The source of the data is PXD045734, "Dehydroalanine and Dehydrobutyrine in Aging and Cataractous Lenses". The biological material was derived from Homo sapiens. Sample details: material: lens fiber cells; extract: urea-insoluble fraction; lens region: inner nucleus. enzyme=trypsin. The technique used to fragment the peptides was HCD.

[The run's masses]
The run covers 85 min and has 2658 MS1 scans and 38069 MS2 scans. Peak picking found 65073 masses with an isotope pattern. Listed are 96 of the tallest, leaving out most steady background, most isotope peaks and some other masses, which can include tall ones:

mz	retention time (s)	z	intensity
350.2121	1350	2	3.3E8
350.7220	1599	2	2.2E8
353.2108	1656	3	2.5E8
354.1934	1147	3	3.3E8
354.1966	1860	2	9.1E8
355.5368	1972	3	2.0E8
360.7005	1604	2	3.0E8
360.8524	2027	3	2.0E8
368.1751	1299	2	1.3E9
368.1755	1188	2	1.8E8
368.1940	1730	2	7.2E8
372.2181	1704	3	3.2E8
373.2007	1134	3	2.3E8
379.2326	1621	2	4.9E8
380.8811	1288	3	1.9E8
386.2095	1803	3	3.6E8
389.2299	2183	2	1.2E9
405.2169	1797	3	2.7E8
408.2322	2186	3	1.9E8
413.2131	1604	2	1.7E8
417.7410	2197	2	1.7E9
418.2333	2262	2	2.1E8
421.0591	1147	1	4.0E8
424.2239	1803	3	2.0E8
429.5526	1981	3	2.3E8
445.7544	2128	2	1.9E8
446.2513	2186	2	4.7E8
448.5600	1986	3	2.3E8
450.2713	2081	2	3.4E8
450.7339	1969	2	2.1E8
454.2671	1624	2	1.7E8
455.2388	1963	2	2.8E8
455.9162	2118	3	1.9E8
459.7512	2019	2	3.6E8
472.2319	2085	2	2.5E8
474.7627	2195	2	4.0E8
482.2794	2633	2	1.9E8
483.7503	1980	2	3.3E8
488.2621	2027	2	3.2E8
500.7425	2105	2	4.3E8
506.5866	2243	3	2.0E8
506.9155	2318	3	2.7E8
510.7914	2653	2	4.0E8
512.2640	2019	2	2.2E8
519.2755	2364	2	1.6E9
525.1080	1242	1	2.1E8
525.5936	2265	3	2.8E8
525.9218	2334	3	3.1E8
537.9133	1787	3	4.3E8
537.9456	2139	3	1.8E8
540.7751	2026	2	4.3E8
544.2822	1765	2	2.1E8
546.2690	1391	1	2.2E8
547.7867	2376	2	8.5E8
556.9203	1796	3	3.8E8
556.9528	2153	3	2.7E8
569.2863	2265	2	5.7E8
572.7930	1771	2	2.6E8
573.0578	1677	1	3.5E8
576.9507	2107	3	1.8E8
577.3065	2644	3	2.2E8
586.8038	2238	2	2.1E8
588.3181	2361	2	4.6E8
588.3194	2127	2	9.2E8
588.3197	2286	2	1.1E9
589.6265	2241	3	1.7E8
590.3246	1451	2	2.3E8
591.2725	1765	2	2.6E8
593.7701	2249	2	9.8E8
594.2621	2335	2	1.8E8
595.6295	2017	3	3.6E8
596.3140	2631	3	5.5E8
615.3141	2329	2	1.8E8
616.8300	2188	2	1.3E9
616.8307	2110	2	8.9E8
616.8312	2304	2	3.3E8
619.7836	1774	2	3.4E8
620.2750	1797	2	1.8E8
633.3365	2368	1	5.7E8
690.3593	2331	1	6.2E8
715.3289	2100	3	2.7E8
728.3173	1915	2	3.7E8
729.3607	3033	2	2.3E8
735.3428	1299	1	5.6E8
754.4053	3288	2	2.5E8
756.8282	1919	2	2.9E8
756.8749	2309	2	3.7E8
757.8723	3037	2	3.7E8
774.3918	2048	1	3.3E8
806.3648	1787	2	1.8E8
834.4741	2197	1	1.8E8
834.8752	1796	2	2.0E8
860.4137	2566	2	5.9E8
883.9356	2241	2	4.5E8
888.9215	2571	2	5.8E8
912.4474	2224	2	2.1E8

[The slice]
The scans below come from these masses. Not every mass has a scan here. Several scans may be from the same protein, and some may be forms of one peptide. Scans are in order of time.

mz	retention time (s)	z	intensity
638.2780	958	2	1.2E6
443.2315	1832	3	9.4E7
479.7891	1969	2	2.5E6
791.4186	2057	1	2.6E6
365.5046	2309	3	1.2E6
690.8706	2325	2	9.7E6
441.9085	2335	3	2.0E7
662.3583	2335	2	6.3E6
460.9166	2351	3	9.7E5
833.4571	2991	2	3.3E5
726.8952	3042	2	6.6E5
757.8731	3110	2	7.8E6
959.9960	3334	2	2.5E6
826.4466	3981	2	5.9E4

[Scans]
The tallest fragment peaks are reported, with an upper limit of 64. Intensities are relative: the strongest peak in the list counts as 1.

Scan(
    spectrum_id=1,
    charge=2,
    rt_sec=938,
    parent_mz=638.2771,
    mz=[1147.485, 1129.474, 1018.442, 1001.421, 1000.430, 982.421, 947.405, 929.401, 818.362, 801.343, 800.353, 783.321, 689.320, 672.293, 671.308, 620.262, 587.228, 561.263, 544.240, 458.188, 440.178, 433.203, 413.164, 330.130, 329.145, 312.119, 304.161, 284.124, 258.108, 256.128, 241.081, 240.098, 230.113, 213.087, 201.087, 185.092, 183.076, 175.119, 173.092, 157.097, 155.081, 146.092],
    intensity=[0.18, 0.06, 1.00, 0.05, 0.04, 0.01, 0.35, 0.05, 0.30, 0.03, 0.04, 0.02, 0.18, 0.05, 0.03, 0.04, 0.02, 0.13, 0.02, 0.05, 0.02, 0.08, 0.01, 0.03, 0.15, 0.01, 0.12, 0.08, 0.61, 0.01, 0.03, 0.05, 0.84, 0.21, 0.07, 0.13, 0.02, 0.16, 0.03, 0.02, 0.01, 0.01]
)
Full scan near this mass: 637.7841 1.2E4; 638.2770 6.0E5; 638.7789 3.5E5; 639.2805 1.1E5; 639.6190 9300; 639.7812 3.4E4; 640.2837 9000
Identified fragments:
* 175.119 = y1 +R
* 304.161 = y2 +E
* 433.203 = y3 +E
* 561.263 = y5 +GA
* 947.405 = y9
* 1018.442 = y10 +A
* 1147.485 = y11 +E
* 258.108 = b2 +[+57.0215]-AE
* 329.145 = b3 +A
* 544.240 = y5-17
* 929.401 = y9-18
* 1000.430 = y10-18
* 1001.421 = y10-17
* 1129.474 = y11-18
* 240.098 = b2-18
* 230.113 = a2
* 155.081 = int(PG)
* 173.092 = int(EA-28)
* 183.076 = int(EA-18)
* 185.092 = int(DP-28)
* 201.087 = int(EA)
* 213.087 = int(DP)
* 312.119 = int(AEE-18)
* 330.130 = int(AEE)
Peptide: [+57.0215]-AEASSDPGAEER
Chance of being right: 80%
Not ruled out: anything else (prob. 20%)

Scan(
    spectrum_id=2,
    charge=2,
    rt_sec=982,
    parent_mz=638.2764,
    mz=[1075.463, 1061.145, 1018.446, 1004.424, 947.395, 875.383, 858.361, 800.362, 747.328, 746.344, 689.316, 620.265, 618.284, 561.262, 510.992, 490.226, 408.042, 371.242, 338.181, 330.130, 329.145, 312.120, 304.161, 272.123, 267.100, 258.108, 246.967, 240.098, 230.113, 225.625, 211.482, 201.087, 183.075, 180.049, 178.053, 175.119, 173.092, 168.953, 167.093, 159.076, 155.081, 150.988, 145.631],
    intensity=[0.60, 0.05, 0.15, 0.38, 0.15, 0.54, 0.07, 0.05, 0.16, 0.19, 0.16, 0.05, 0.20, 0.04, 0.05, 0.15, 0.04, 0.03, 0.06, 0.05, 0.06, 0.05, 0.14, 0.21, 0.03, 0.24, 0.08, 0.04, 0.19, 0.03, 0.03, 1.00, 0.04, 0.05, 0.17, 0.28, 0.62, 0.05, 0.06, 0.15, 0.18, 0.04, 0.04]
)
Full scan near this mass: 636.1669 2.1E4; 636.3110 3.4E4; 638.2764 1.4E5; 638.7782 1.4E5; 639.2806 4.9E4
Identified fragments:
* 175.119 = y1 +R
* 304.161 = y2 +E
* 490.226 = y3 +E[+57.0215]
* 561.262 = y4 +A
* 618.284 = y5 +G
* 1004.424 = y9
* 1075.463 = y10 +A
* 201.087 = b2 +AE
* 272.123 = b3 +A
* 183.075 = b2-18
* 173.092 = a2
* 155.081 = int(PG)
* 159.076 = int(AS)
* 230.113 = int(AE[+57.0215]-28)
* 240.098 = int(AE[+57.0215]-18)
* 258.108 = int(AE[+57.0215])
Peptide: AEASSDPGAE[+57.0215]ER
Chance of being right: 70%
Not ruled out: anything else (prob. 30%)

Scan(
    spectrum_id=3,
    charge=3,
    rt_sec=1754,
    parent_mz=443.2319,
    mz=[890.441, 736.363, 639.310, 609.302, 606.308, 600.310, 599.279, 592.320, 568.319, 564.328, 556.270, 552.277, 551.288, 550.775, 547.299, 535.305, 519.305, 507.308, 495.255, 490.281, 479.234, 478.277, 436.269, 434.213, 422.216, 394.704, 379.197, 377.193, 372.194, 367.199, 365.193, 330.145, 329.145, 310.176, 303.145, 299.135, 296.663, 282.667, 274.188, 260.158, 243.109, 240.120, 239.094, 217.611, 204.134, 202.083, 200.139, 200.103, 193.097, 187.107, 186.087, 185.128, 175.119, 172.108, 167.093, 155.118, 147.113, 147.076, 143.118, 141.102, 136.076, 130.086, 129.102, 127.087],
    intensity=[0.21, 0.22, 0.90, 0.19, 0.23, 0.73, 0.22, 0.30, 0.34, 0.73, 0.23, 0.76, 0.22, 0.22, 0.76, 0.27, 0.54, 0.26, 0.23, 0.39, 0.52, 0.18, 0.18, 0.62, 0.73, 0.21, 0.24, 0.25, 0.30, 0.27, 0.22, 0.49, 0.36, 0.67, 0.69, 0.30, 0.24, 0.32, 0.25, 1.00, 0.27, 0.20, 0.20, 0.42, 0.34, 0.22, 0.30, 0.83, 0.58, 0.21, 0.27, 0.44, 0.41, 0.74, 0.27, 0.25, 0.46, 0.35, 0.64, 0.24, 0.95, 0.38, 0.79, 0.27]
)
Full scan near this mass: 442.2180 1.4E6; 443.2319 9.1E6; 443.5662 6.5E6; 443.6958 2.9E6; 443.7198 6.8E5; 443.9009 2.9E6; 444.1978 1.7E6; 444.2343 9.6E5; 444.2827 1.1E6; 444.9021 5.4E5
Identified fragments:
* 147.113 = y1 +K
* 310.176 = y2 +Y
* 367.199 = y3 +G
* 495.255 = y5 +AG
* 296.663 = y6^2 +P
* 365.193 = y7^2 +H
* 736.363 = b6
* 129.102 = y1-18
* 130.086 = y1-17
* 147.076 = y2-17^2
* 136.076 = Y immonium
Peptide: [+42.0106]-SIQVEHPAGGYK
Chance of being right: 70%
Not ruled out: anything else (prob. 30%)

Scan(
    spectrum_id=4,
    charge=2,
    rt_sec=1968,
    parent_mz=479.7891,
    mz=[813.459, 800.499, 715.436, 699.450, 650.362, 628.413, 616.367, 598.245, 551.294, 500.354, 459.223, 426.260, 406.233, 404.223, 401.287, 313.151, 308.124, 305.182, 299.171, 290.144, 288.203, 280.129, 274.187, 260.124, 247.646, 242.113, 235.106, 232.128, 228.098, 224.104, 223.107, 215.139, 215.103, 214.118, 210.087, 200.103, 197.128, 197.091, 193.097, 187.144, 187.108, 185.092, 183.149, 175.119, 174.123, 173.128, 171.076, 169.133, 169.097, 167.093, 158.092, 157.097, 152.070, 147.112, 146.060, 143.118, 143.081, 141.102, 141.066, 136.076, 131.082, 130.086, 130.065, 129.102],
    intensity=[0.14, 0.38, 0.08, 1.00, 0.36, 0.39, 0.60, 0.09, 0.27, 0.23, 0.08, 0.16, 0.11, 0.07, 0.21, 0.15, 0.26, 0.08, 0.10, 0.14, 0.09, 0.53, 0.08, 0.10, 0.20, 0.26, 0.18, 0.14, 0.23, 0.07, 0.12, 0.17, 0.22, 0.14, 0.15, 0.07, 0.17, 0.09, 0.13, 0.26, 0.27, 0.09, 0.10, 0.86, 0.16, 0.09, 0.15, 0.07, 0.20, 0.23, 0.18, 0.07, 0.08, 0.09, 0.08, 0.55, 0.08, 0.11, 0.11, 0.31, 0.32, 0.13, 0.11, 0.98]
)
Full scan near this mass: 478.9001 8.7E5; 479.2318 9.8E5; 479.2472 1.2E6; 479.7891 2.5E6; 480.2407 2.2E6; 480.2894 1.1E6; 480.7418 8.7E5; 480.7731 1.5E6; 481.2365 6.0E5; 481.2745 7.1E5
Identified fragments:
* 175.119 = y1 +R
* 288.203 = y2 +I
* 401.287 = y3 +L
* 500.354 = y4 +V
* 628.413 = y5 +Q
* 699.450 = y6 +A
* 800.499 = y7 +T
* 260.124 = b2 +[+57.0215]-TT
* 459.223 = b4 +AQ
* 158.092 = y1-17
* 242.113 = b2-18
* 313.151 = b3-18
* 131.082 = a1
* 232.128 = a2
* 299.171 = int(AQV)
Peptide: [+57.0215]-TTAQVLIR
Chance of being right: 85%
Not ruled out: anything else (prob. 15%)

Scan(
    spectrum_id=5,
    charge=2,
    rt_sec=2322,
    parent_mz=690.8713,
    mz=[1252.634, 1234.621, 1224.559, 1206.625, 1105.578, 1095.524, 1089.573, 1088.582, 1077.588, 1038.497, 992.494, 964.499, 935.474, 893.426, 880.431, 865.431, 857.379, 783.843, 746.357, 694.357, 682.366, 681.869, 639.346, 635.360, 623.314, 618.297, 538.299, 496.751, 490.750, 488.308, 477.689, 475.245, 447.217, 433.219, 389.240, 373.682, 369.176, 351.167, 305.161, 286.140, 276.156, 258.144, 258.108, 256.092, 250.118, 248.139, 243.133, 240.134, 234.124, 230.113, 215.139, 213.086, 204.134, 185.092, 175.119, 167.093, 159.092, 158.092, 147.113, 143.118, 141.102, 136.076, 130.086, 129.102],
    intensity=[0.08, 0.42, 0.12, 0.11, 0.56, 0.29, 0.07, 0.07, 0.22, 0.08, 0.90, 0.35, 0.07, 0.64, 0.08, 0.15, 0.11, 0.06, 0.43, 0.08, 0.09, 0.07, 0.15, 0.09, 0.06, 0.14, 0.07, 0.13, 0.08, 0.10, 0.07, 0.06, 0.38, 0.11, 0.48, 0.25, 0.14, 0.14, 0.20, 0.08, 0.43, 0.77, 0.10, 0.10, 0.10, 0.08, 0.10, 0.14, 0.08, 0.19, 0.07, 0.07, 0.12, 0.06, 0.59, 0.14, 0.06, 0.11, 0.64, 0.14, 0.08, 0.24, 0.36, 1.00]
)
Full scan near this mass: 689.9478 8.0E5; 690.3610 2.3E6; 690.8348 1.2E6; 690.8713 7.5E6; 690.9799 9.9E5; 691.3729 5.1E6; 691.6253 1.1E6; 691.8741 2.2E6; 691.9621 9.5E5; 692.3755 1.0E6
Identified fragments:
* 147.113 = y1 +K
* 276.156 = y2 +E
* 389.240 = y3 +L
* 488.308 = y4 +V
* 618.297 = b5
* 746.357 = b6 +Q
* 373.682 = b6^2
* 893.426 = b7 +F
* 447.217 = b7^2
* 992.494 = b8 +V
* 496.751 = b8^2
* 1105.578 = b9 +L
* 1234.621 = b10 +E
* 129.102 = y1-18
* 130.086 = y1-17
* 258.144 = y2-18
* 1088.582 = y9-17
* 248.139 = a2
* 865.431 = a7
* 964.499 = a8
* 1077.588 = a9
* 1206.625 = a10
* 215.139 = int(LE-28)
* 230.113 = int(EQ-28)
* 243.133 = int(LE)
* 258.108 = int(EQ)
Peptide: [+57.0215]-AFRGEQFVLEK
Chance of being right: 35%
Not ruled out: AFRGE[+57.0215]QFVLEK (prob. 20%); anything else (prob. 45%)
The doubt is over which residue is modified.

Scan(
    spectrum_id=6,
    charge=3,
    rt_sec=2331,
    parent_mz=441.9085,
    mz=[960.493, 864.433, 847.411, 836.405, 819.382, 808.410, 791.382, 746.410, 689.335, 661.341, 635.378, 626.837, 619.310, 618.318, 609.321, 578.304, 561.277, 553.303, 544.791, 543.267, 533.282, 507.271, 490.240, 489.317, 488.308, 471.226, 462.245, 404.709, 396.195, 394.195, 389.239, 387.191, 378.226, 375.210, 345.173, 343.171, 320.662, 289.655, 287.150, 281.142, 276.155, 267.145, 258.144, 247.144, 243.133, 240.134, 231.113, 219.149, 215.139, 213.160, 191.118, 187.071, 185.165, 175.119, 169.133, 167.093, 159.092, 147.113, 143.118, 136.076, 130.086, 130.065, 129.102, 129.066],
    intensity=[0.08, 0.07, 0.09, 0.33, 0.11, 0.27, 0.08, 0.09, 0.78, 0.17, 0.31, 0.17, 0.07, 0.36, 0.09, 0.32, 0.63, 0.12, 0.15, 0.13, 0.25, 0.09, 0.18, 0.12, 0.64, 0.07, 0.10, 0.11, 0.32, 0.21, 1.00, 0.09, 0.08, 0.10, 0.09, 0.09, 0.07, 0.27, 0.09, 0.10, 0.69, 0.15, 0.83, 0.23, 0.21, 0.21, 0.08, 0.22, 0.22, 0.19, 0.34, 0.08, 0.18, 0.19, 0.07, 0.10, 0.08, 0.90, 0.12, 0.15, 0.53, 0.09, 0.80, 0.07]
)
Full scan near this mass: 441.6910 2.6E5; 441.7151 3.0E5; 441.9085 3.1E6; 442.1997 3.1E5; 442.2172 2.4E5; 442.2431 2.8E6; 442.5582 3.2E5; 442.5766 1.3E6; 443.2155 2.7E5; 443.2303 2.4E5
Identified fragments:
* 147.113 = y1 +K
* 276.155 = y2 +E
* 389.239 = y3 +L
* 488.308 = y4 +V
* 635.378 = y5 +F
* 553.303 = y9^2
* 626.837 = y10^2 +F
* 375.210 = b3 +AFR
* 561.277 = b5 +GE
* 281.142 = b5^2
* 689.335 = b6 +Q
* 345.173 = b6^2
* 836.405 = b7 +F
* 129.102 = y1-18
* 130.086 = y1-17
* 258.144 = y2-18
* 746.410 = y6-17
* 544.791 = y9-17^2
* 618.318 = y10-17^2
* 543.267 = b5-18
* 819.382 = b7-17
* 191.118 = a2
* 533.282 = a5
* 661.341 = a6
* 808.410 = a7
* 185.165 = int(VL-28)
* 187.071 = int(GE)
* 213.160 = int(VL)
* 215.139 = int(LE-28)
* 219.149 = int(FV-28)
* 243.133 = int(LE)
* 247.144 = int(FV)
* 343.171 = int(RGE)
* 490.240 = int(FRGE)
Peptide: AFRGEQFVLEK
Chance of being right: 99%

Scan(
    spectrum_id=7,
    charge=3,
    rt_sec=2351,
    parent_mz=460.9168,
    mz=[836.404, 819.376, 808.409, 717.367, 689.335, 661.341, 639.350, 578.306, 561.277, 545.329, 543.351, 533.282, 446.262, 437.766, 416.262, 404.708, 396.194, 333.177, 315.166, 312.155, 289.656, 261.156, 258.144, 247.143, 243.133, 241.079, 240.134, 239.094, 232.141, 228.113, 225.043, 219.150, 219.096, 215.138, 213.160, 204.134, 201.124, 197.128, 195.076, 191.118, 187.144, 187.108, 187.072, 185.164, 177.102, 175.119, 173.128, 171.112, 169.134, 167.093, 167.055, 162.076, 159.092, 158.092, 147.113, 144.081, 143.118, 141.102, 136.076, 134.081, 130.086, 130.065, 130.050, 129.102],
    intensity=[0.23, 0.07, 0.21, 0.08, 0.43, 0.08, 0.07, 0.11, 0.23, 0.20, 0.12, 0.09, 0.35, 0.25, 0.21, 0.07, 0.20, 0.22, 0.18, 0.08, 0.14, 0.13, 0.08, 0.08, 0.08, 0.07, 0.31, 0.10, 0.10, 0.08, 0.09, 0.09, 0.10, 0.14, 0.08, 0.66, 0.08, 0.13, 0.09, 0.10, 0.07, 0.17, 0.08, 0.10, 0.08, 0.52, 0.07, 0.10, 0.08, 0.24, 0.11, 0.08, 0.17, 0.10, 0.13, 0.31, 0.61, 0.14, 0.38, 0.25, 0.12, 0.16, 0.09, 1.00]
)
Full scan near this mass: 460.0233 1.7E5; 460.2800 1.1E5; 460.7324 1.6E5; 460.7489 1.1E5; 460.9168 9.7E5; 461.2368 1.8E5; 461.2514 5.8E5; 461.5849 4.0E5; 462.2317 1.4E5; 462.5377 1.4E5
Against scan 6, this peptide measures about 57.02 Da heavier. The peaks in common include that scan's b5, b6, b7 and y1. Moved by the same mass: scan 6's y2 to 333.177, y3 to 446.262, y4 to 545.329.
Identified fragments:
* 147.113 = y1 +K
* 333.177 = y2 +E[+57.0215]
* 167.093 = y2^2
* 446.262 = y3 +L
* 545.329 = y4 +V
* 561.277 = b5
* 689.335 = b6 +Q
* 836.404 = b7 +F
* 129.102 = y1-18
* 130.086 = y1-17
* 315.166 = y2-18
* 819.376 = b7-17
* 191.118 = a2
* 533.282 = a5
* 661.341 = a6
* 808.409 = a7
Peptide: AFRGEQFVLE[+57.0215]K
Chance of being right: 75%
Not ruled out: anything else (prob. 25%)

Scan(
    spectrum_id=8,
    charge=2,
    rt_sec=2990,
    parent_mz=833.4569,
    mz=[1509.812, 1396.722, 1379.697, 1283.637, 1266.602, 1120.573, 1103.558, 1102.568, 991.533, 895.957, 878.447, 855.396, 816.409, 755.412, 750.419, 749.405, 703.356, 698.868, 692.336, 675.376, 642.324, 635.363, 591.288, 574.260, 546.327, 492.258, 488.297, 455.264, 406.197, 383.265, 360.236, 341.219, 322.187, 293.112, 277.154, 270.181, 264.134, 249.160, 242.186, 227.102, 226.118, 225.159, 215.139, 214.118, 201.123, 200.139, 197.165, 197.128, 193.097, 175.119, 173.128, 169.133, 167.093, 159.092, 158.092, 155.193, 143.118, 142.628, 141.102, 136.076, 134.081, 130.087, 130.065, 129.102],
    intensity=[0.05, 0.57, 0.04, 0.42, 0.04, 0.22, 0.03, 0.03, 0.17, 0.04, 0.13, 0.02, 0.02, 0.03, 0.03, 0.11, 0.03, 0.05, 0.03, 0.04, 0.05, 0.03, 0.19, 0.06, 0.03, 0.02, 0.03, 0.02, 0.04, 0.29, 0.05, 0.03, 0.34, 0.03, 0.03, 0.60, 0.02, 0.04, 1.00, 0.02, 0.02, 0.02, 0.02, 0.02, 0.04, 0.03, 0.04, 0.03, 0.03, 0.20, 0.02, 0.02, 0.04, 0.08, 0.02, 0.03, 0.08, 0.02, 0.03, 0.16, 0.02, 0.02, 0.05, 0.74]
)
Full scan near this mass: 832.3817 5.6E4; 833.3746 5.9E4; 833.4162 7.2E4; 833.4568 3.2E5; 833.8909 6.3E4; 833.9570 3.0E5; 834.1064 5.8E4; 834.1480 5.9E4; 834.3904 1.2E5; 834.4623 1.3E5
Identified fragments:
* 175.119 = y1 +R
* 360.236 = y3 +GK
* 488.297 = y4 +Q
* 635.363 = y5 +F
* 749.405 = y6 +N
* 878.447 = y7 +E
* 991.533 = y8 +L
* 1120.573 = y9 +E
* 1283.637 = y10 +Y
* 642.324 = y10^2
* 1396.722 = y11 +L
* 698.868 = y11^2
* 1509.812 = y12 +I
* 755.412 = y12^2
* 270.181 = b2 +[+57.0215]-VI
* 383.265 = b3 +L
* 546.327 = b4 +Y
* 675.376 = b5 +E
* 158.092 = y1-17
* 1102.568 = y9-18
* 1103.558 = y9-17
* 1266.602 = y10-17
* 1379.697 = y11-17
* 129.102 = a1
* 242.186 = a2
* 249.160 = int(LY-28)
* 277.154 = int(LY)
* 293.112 = int(YE)
* 406.197 = int(LYE)
* 136.076 = Y immonium
Peptide: [+57.0215]-VILYELENFQGKR
Chance of being right: 75%
Not ruled out: anything else (prob. 25%)

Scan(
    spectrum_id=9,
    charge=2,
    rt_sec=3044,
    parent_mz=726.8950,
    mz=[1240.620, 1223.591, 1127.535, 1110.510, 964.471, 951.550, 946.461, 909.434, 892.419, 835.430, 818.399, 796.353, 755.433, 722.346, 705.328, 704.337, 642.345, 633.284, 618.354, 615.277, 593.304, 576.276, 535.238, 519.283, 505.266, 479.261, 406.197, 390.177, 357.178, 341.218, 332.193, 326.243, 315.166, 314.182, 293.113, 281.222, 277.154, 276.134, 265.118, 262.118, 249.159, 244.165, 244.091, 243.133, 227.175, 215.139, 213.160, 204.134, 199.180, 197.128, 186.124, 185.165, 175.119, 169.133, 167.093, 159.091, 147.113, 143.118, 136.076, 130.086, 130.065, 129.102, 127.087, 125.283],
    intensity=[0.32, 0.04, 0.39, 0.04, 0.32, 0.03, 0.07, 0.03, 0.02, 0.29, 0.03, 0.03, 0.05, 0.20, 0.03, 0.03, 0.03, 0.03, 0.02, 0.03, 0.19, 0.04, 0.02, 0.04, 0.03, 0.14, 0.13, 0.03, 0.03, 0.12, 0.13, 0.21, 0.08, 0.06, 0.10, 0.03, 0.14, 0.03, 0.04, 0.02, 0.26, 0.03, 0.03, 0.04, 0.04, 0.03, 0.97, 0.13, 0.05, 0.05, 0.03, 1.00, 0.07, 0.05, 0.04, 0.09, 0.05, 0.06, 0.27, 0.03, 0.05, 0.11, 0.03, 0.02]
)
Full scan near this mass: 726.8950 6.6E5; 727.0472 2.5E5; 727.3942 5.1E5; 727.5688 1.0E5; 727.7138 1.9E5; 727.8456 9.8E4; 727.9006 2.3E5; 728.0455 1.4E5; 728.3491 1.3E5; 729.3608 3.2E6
Identified fragments:
* 147.113 = y1 +K
* 204.134 = y2 +G
* 332.193 = y3 +Q
* 479.261 = y4 +F
* 593.304 = y5 +N
* 722.346 = y6 +E
* 835.430 = y7 +L
* 964.471 = y8 +E
* 1127.535 = y9 +Y
* 1240.620 = y10 +L
* 213.160 = b2 +VI
* 326.243 = b3 +L
* 618.354 = b5 +YE
* 129.102 = y1-18
* 130.086 = y1-17
* 186.124 = y2-18
* 314.182 = y3-18
* 315.166 = y3-17
* 576.276 = y5-17
* 704.337 = y6-18
* 818.399 = y7-17
* 946.461 = y8-18
* 1110.510 = y9-17
* 1223.591 = y10-17
* 185.165 = a2
* 199.180 = int(IL-28)
* 215.139 = int(EL-28)
* 227.175 = int(IL)
* 243.133 = int(EL)
* 244.091 = int(EN)
* 249.159 = int(LY-28)
* 262.118 = int(NF)
* 265.118 = int(YE-28)
* 276.134 = int(FQ)
* 277.154 = int(LY)
* 293.113 = int(YE)
* 357.178 = int(LEN)
* 390.177 = int(NFQ)
* 406.197 = int(LYE)
* 519.283 = int(ILYE)
* 535.238 = int(YELE)
* 136.076 = Y immonium
Peptide: VILYELENFQGK
Chance of being right: 99%

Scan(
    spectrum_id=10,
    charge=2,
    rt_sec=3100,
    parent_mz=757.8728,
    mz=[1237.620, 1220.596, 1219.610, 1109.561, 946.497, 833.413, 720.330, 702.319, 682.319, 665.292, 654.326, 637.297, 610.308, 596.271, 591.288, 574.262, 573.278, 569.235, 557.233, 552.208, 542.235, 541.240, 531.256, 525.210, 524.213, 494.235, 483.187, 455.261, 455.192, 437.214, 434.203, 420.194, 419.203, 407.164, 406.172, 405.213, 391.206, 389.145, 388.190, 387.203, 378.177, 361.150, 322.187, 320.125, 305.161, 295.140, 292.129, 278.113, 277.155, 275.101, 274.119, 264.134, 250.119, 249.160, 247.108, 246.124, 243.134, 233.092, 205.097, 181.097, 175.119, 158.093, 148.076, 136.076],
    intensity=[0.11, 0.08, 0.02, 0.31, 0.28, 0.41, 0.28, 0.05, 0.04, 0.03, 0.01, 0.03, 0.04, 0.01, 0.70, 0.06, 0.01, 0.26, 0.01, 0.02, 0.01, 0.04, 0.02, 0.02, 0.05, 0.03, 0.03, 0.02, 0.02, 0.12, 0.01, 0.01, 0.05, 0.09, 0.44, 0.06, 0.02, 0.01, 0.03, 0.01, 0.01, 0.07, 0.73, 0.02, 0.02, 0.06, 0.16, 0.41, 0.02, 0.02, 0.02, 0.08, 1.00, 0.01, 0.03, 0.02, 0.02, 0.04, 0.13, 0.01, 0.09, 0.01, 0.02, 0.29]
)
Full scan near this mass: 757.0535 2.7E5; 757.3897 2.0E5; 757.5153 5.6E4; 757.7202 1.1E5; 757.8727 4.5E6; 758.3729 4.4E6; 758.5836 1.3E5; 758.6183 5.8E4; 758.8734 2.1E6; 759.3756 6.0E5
Identified fragments: none made
Peptide: unknown

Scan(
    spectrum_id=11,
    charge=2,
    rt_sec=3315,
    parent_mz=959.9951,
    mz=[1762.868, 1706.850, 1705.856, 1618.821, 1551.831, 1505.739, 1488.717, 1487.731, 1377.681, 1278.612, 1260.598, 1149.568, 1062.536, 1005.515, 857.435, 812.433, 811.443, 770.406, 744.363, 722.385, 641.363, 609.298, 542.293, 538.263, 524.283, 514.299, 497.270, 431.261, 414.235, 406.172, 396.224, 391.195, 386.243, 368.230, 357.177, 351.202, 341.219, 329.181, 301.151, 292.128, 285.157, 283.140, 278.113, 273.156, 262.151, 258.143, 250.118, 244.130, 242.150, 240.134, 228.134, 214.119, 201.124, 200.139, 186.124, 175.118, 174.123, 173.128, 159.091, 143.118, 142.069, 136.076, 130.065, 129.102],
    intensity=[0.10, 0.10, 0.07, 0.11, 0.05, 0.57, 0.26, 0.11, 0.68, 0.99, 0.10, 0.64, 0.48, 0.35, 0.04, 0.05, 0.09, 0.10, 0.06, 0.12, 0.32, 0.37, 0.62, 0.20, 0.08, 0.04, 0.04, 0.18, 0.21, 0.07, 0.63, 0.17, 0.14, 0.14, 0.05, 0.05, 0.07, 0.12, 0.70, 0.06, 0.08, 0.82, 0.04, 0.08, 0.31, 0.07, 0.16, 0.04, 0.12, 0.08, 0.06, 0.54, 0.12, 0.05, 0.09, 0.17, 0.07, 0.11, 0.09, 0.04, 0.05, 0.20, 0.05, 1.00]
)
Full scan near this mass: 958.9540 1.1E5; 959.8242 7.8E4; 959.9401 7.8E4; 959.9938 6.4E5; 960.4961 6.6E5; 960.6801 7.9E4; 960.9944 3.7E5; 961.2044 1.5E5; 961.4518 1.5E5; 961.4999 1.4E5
Identified fragments:
* 175.118 = y1 +R
* 262.151 = y2 +S
* 391.195 = y3 +E
* 538.263 = y4 +F
* 609.298 = y5 +A
* 722.385 = y6 +L
* 1005.515 = y8 +PW
* 1062.536 = y9 +G
* 1149.568 = y10 +S
* 1278.612 = y11 +E
* 1377.681 = y12 +V
* 1505.739 = y13 +Q
* 1618.821 = y14 +I
* 1705.856 = y15 +S
* 1762.868 = y16 +G
* 214.119 = b2 +[+57.0215]-VG
* 301.151 = b3 +S
* 414.235 = b4 +I
* 542.293 = b5 +Q
* 641.363 = b6 +V
* 770.406 = b7 +E
* 857.435 = b8 +S
* 1260.598 = y11-18
* 1487.731 = y13-18
* 1488.717 = y13-17
* 744.363 = y13-18^2
* 283.140 = b3-18
* 396.224 = b4-18
* 524.283 = b5-18
* 129.102 = a1
* 186.124 = a2
* 273.156 = a3
* 386.243 = a4
* 514.299 = a5
* 173.128 = int(SI-28)
* 200.139 = int(QV-28)
* 201.124 = int(SI)
* 228.134 = int(QV)
* 240.134 = int(GSI-18)
* 242.150 = int(IQ)
* 258.143 = int(GSI)
* 329.181 = int(SIQ)
* 341.219 = int(IQV)
* 357.177 = int(QVE)
* 159.091 = W immonium
* 1706.850 = y15+i
Peptide: [+57.0215]-VGSIQVESGPWLAFESR
Chance of being right: 85%
Not ruled out: anything else (prob. 15%)

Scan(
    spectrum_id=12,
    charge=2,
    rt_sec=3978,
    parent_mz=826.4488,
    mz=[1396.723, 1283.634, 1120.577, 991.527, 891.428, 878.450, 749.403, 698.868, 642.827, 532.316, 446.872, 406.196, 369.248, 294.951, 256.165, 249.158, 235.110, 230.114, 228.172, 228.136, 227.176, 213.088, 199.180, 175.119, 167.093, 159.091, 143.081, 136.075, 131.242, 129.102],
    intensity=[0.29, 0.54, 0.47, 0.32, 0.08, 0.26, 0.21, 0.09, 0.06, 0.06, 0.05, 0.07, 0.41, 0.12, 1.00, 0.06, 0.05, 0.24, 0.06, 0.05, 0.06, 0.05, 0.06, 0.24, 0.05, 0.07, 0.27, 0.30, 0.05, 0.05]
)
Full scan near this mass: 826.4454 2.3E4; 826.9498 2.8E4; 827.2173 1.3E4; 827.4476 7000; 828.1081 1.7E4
Identified fragments:
* 175.119 = y1 +R
* 749.403 = y6
* 878.450 = y7 +E
* 991.527 = y8 +L
* 1120.577 = y9 +E
* 1283.634 = y10 +Y
* 1396.723 = y11 +L
* 698.868 = y11^2
* 143.081 = b1 +[+43.0058]-V
* 256.165 = b2 +I
* 369.248 = b3 +L
* 532.316 = b4 +Y
* 228.172 = a2
* 199.180 = int(IL-28)
* 227.176 = int(IL)
* 406.196 = int(LYE)
* 136.075 = Y immonium
Peptide: [+43.0058]-VILYELENFQGKR
Chance of being right: 85%
Not ruled out: anything else (prob. 15%)

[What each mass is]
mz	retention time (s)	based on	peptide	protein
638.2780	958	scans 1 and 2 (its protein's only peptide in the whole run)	[+57.0215]-AEASSDPGAEER (uncertain)	LSP1, if the peptide is right (rests on one peptide)
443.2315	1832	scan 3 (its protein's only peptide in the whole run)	[+42.0106]-SIQVEHPAGGYK (uncertain)	RPE65, if the peptide is right (rests on one peptide)
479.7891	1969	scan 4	[+57.0215]-TTAQVLIR	AKR1B1 (or a close relative)
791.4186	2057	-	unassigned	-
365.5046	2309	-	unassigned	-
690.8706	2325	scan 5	[+57.0215]-AFRGEQFVLEK (only a guess)	CRYBB3, if the peptide is right
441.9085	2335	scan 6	AFRGEQFVLEK	CRYBB3
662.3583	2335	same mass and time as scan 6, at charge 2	AFRGEQFVLEK	CRYBB3
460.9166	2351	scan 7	AFRGEQFVLE[+57.0215]K (uncertain)	CRYBB3, if the peptide is right
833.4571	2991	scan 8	[+57.0215]-VILYELENFQGKR (uncertain)	CRYBB3, if the peptide is right
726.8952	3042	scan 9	VILYELENFQGK	CRYBB3
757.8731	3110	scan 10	unassigned	-
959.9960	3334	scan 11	[+57.0215]-VGSIQVESGPWLAFESR	CRYBB3
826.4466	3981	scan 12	[+43.0058]-VILYELENFQGKR	CRYBB3

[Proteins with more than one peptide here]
- Scans 6, 9, 11 and 12: 4 peptides of Beta-crystallin B3 (CRYBB3, P26998). These scans cover residues 26-38 and 56-83 of its 211 residues. Scans 5, 7 and 8 may belong here too.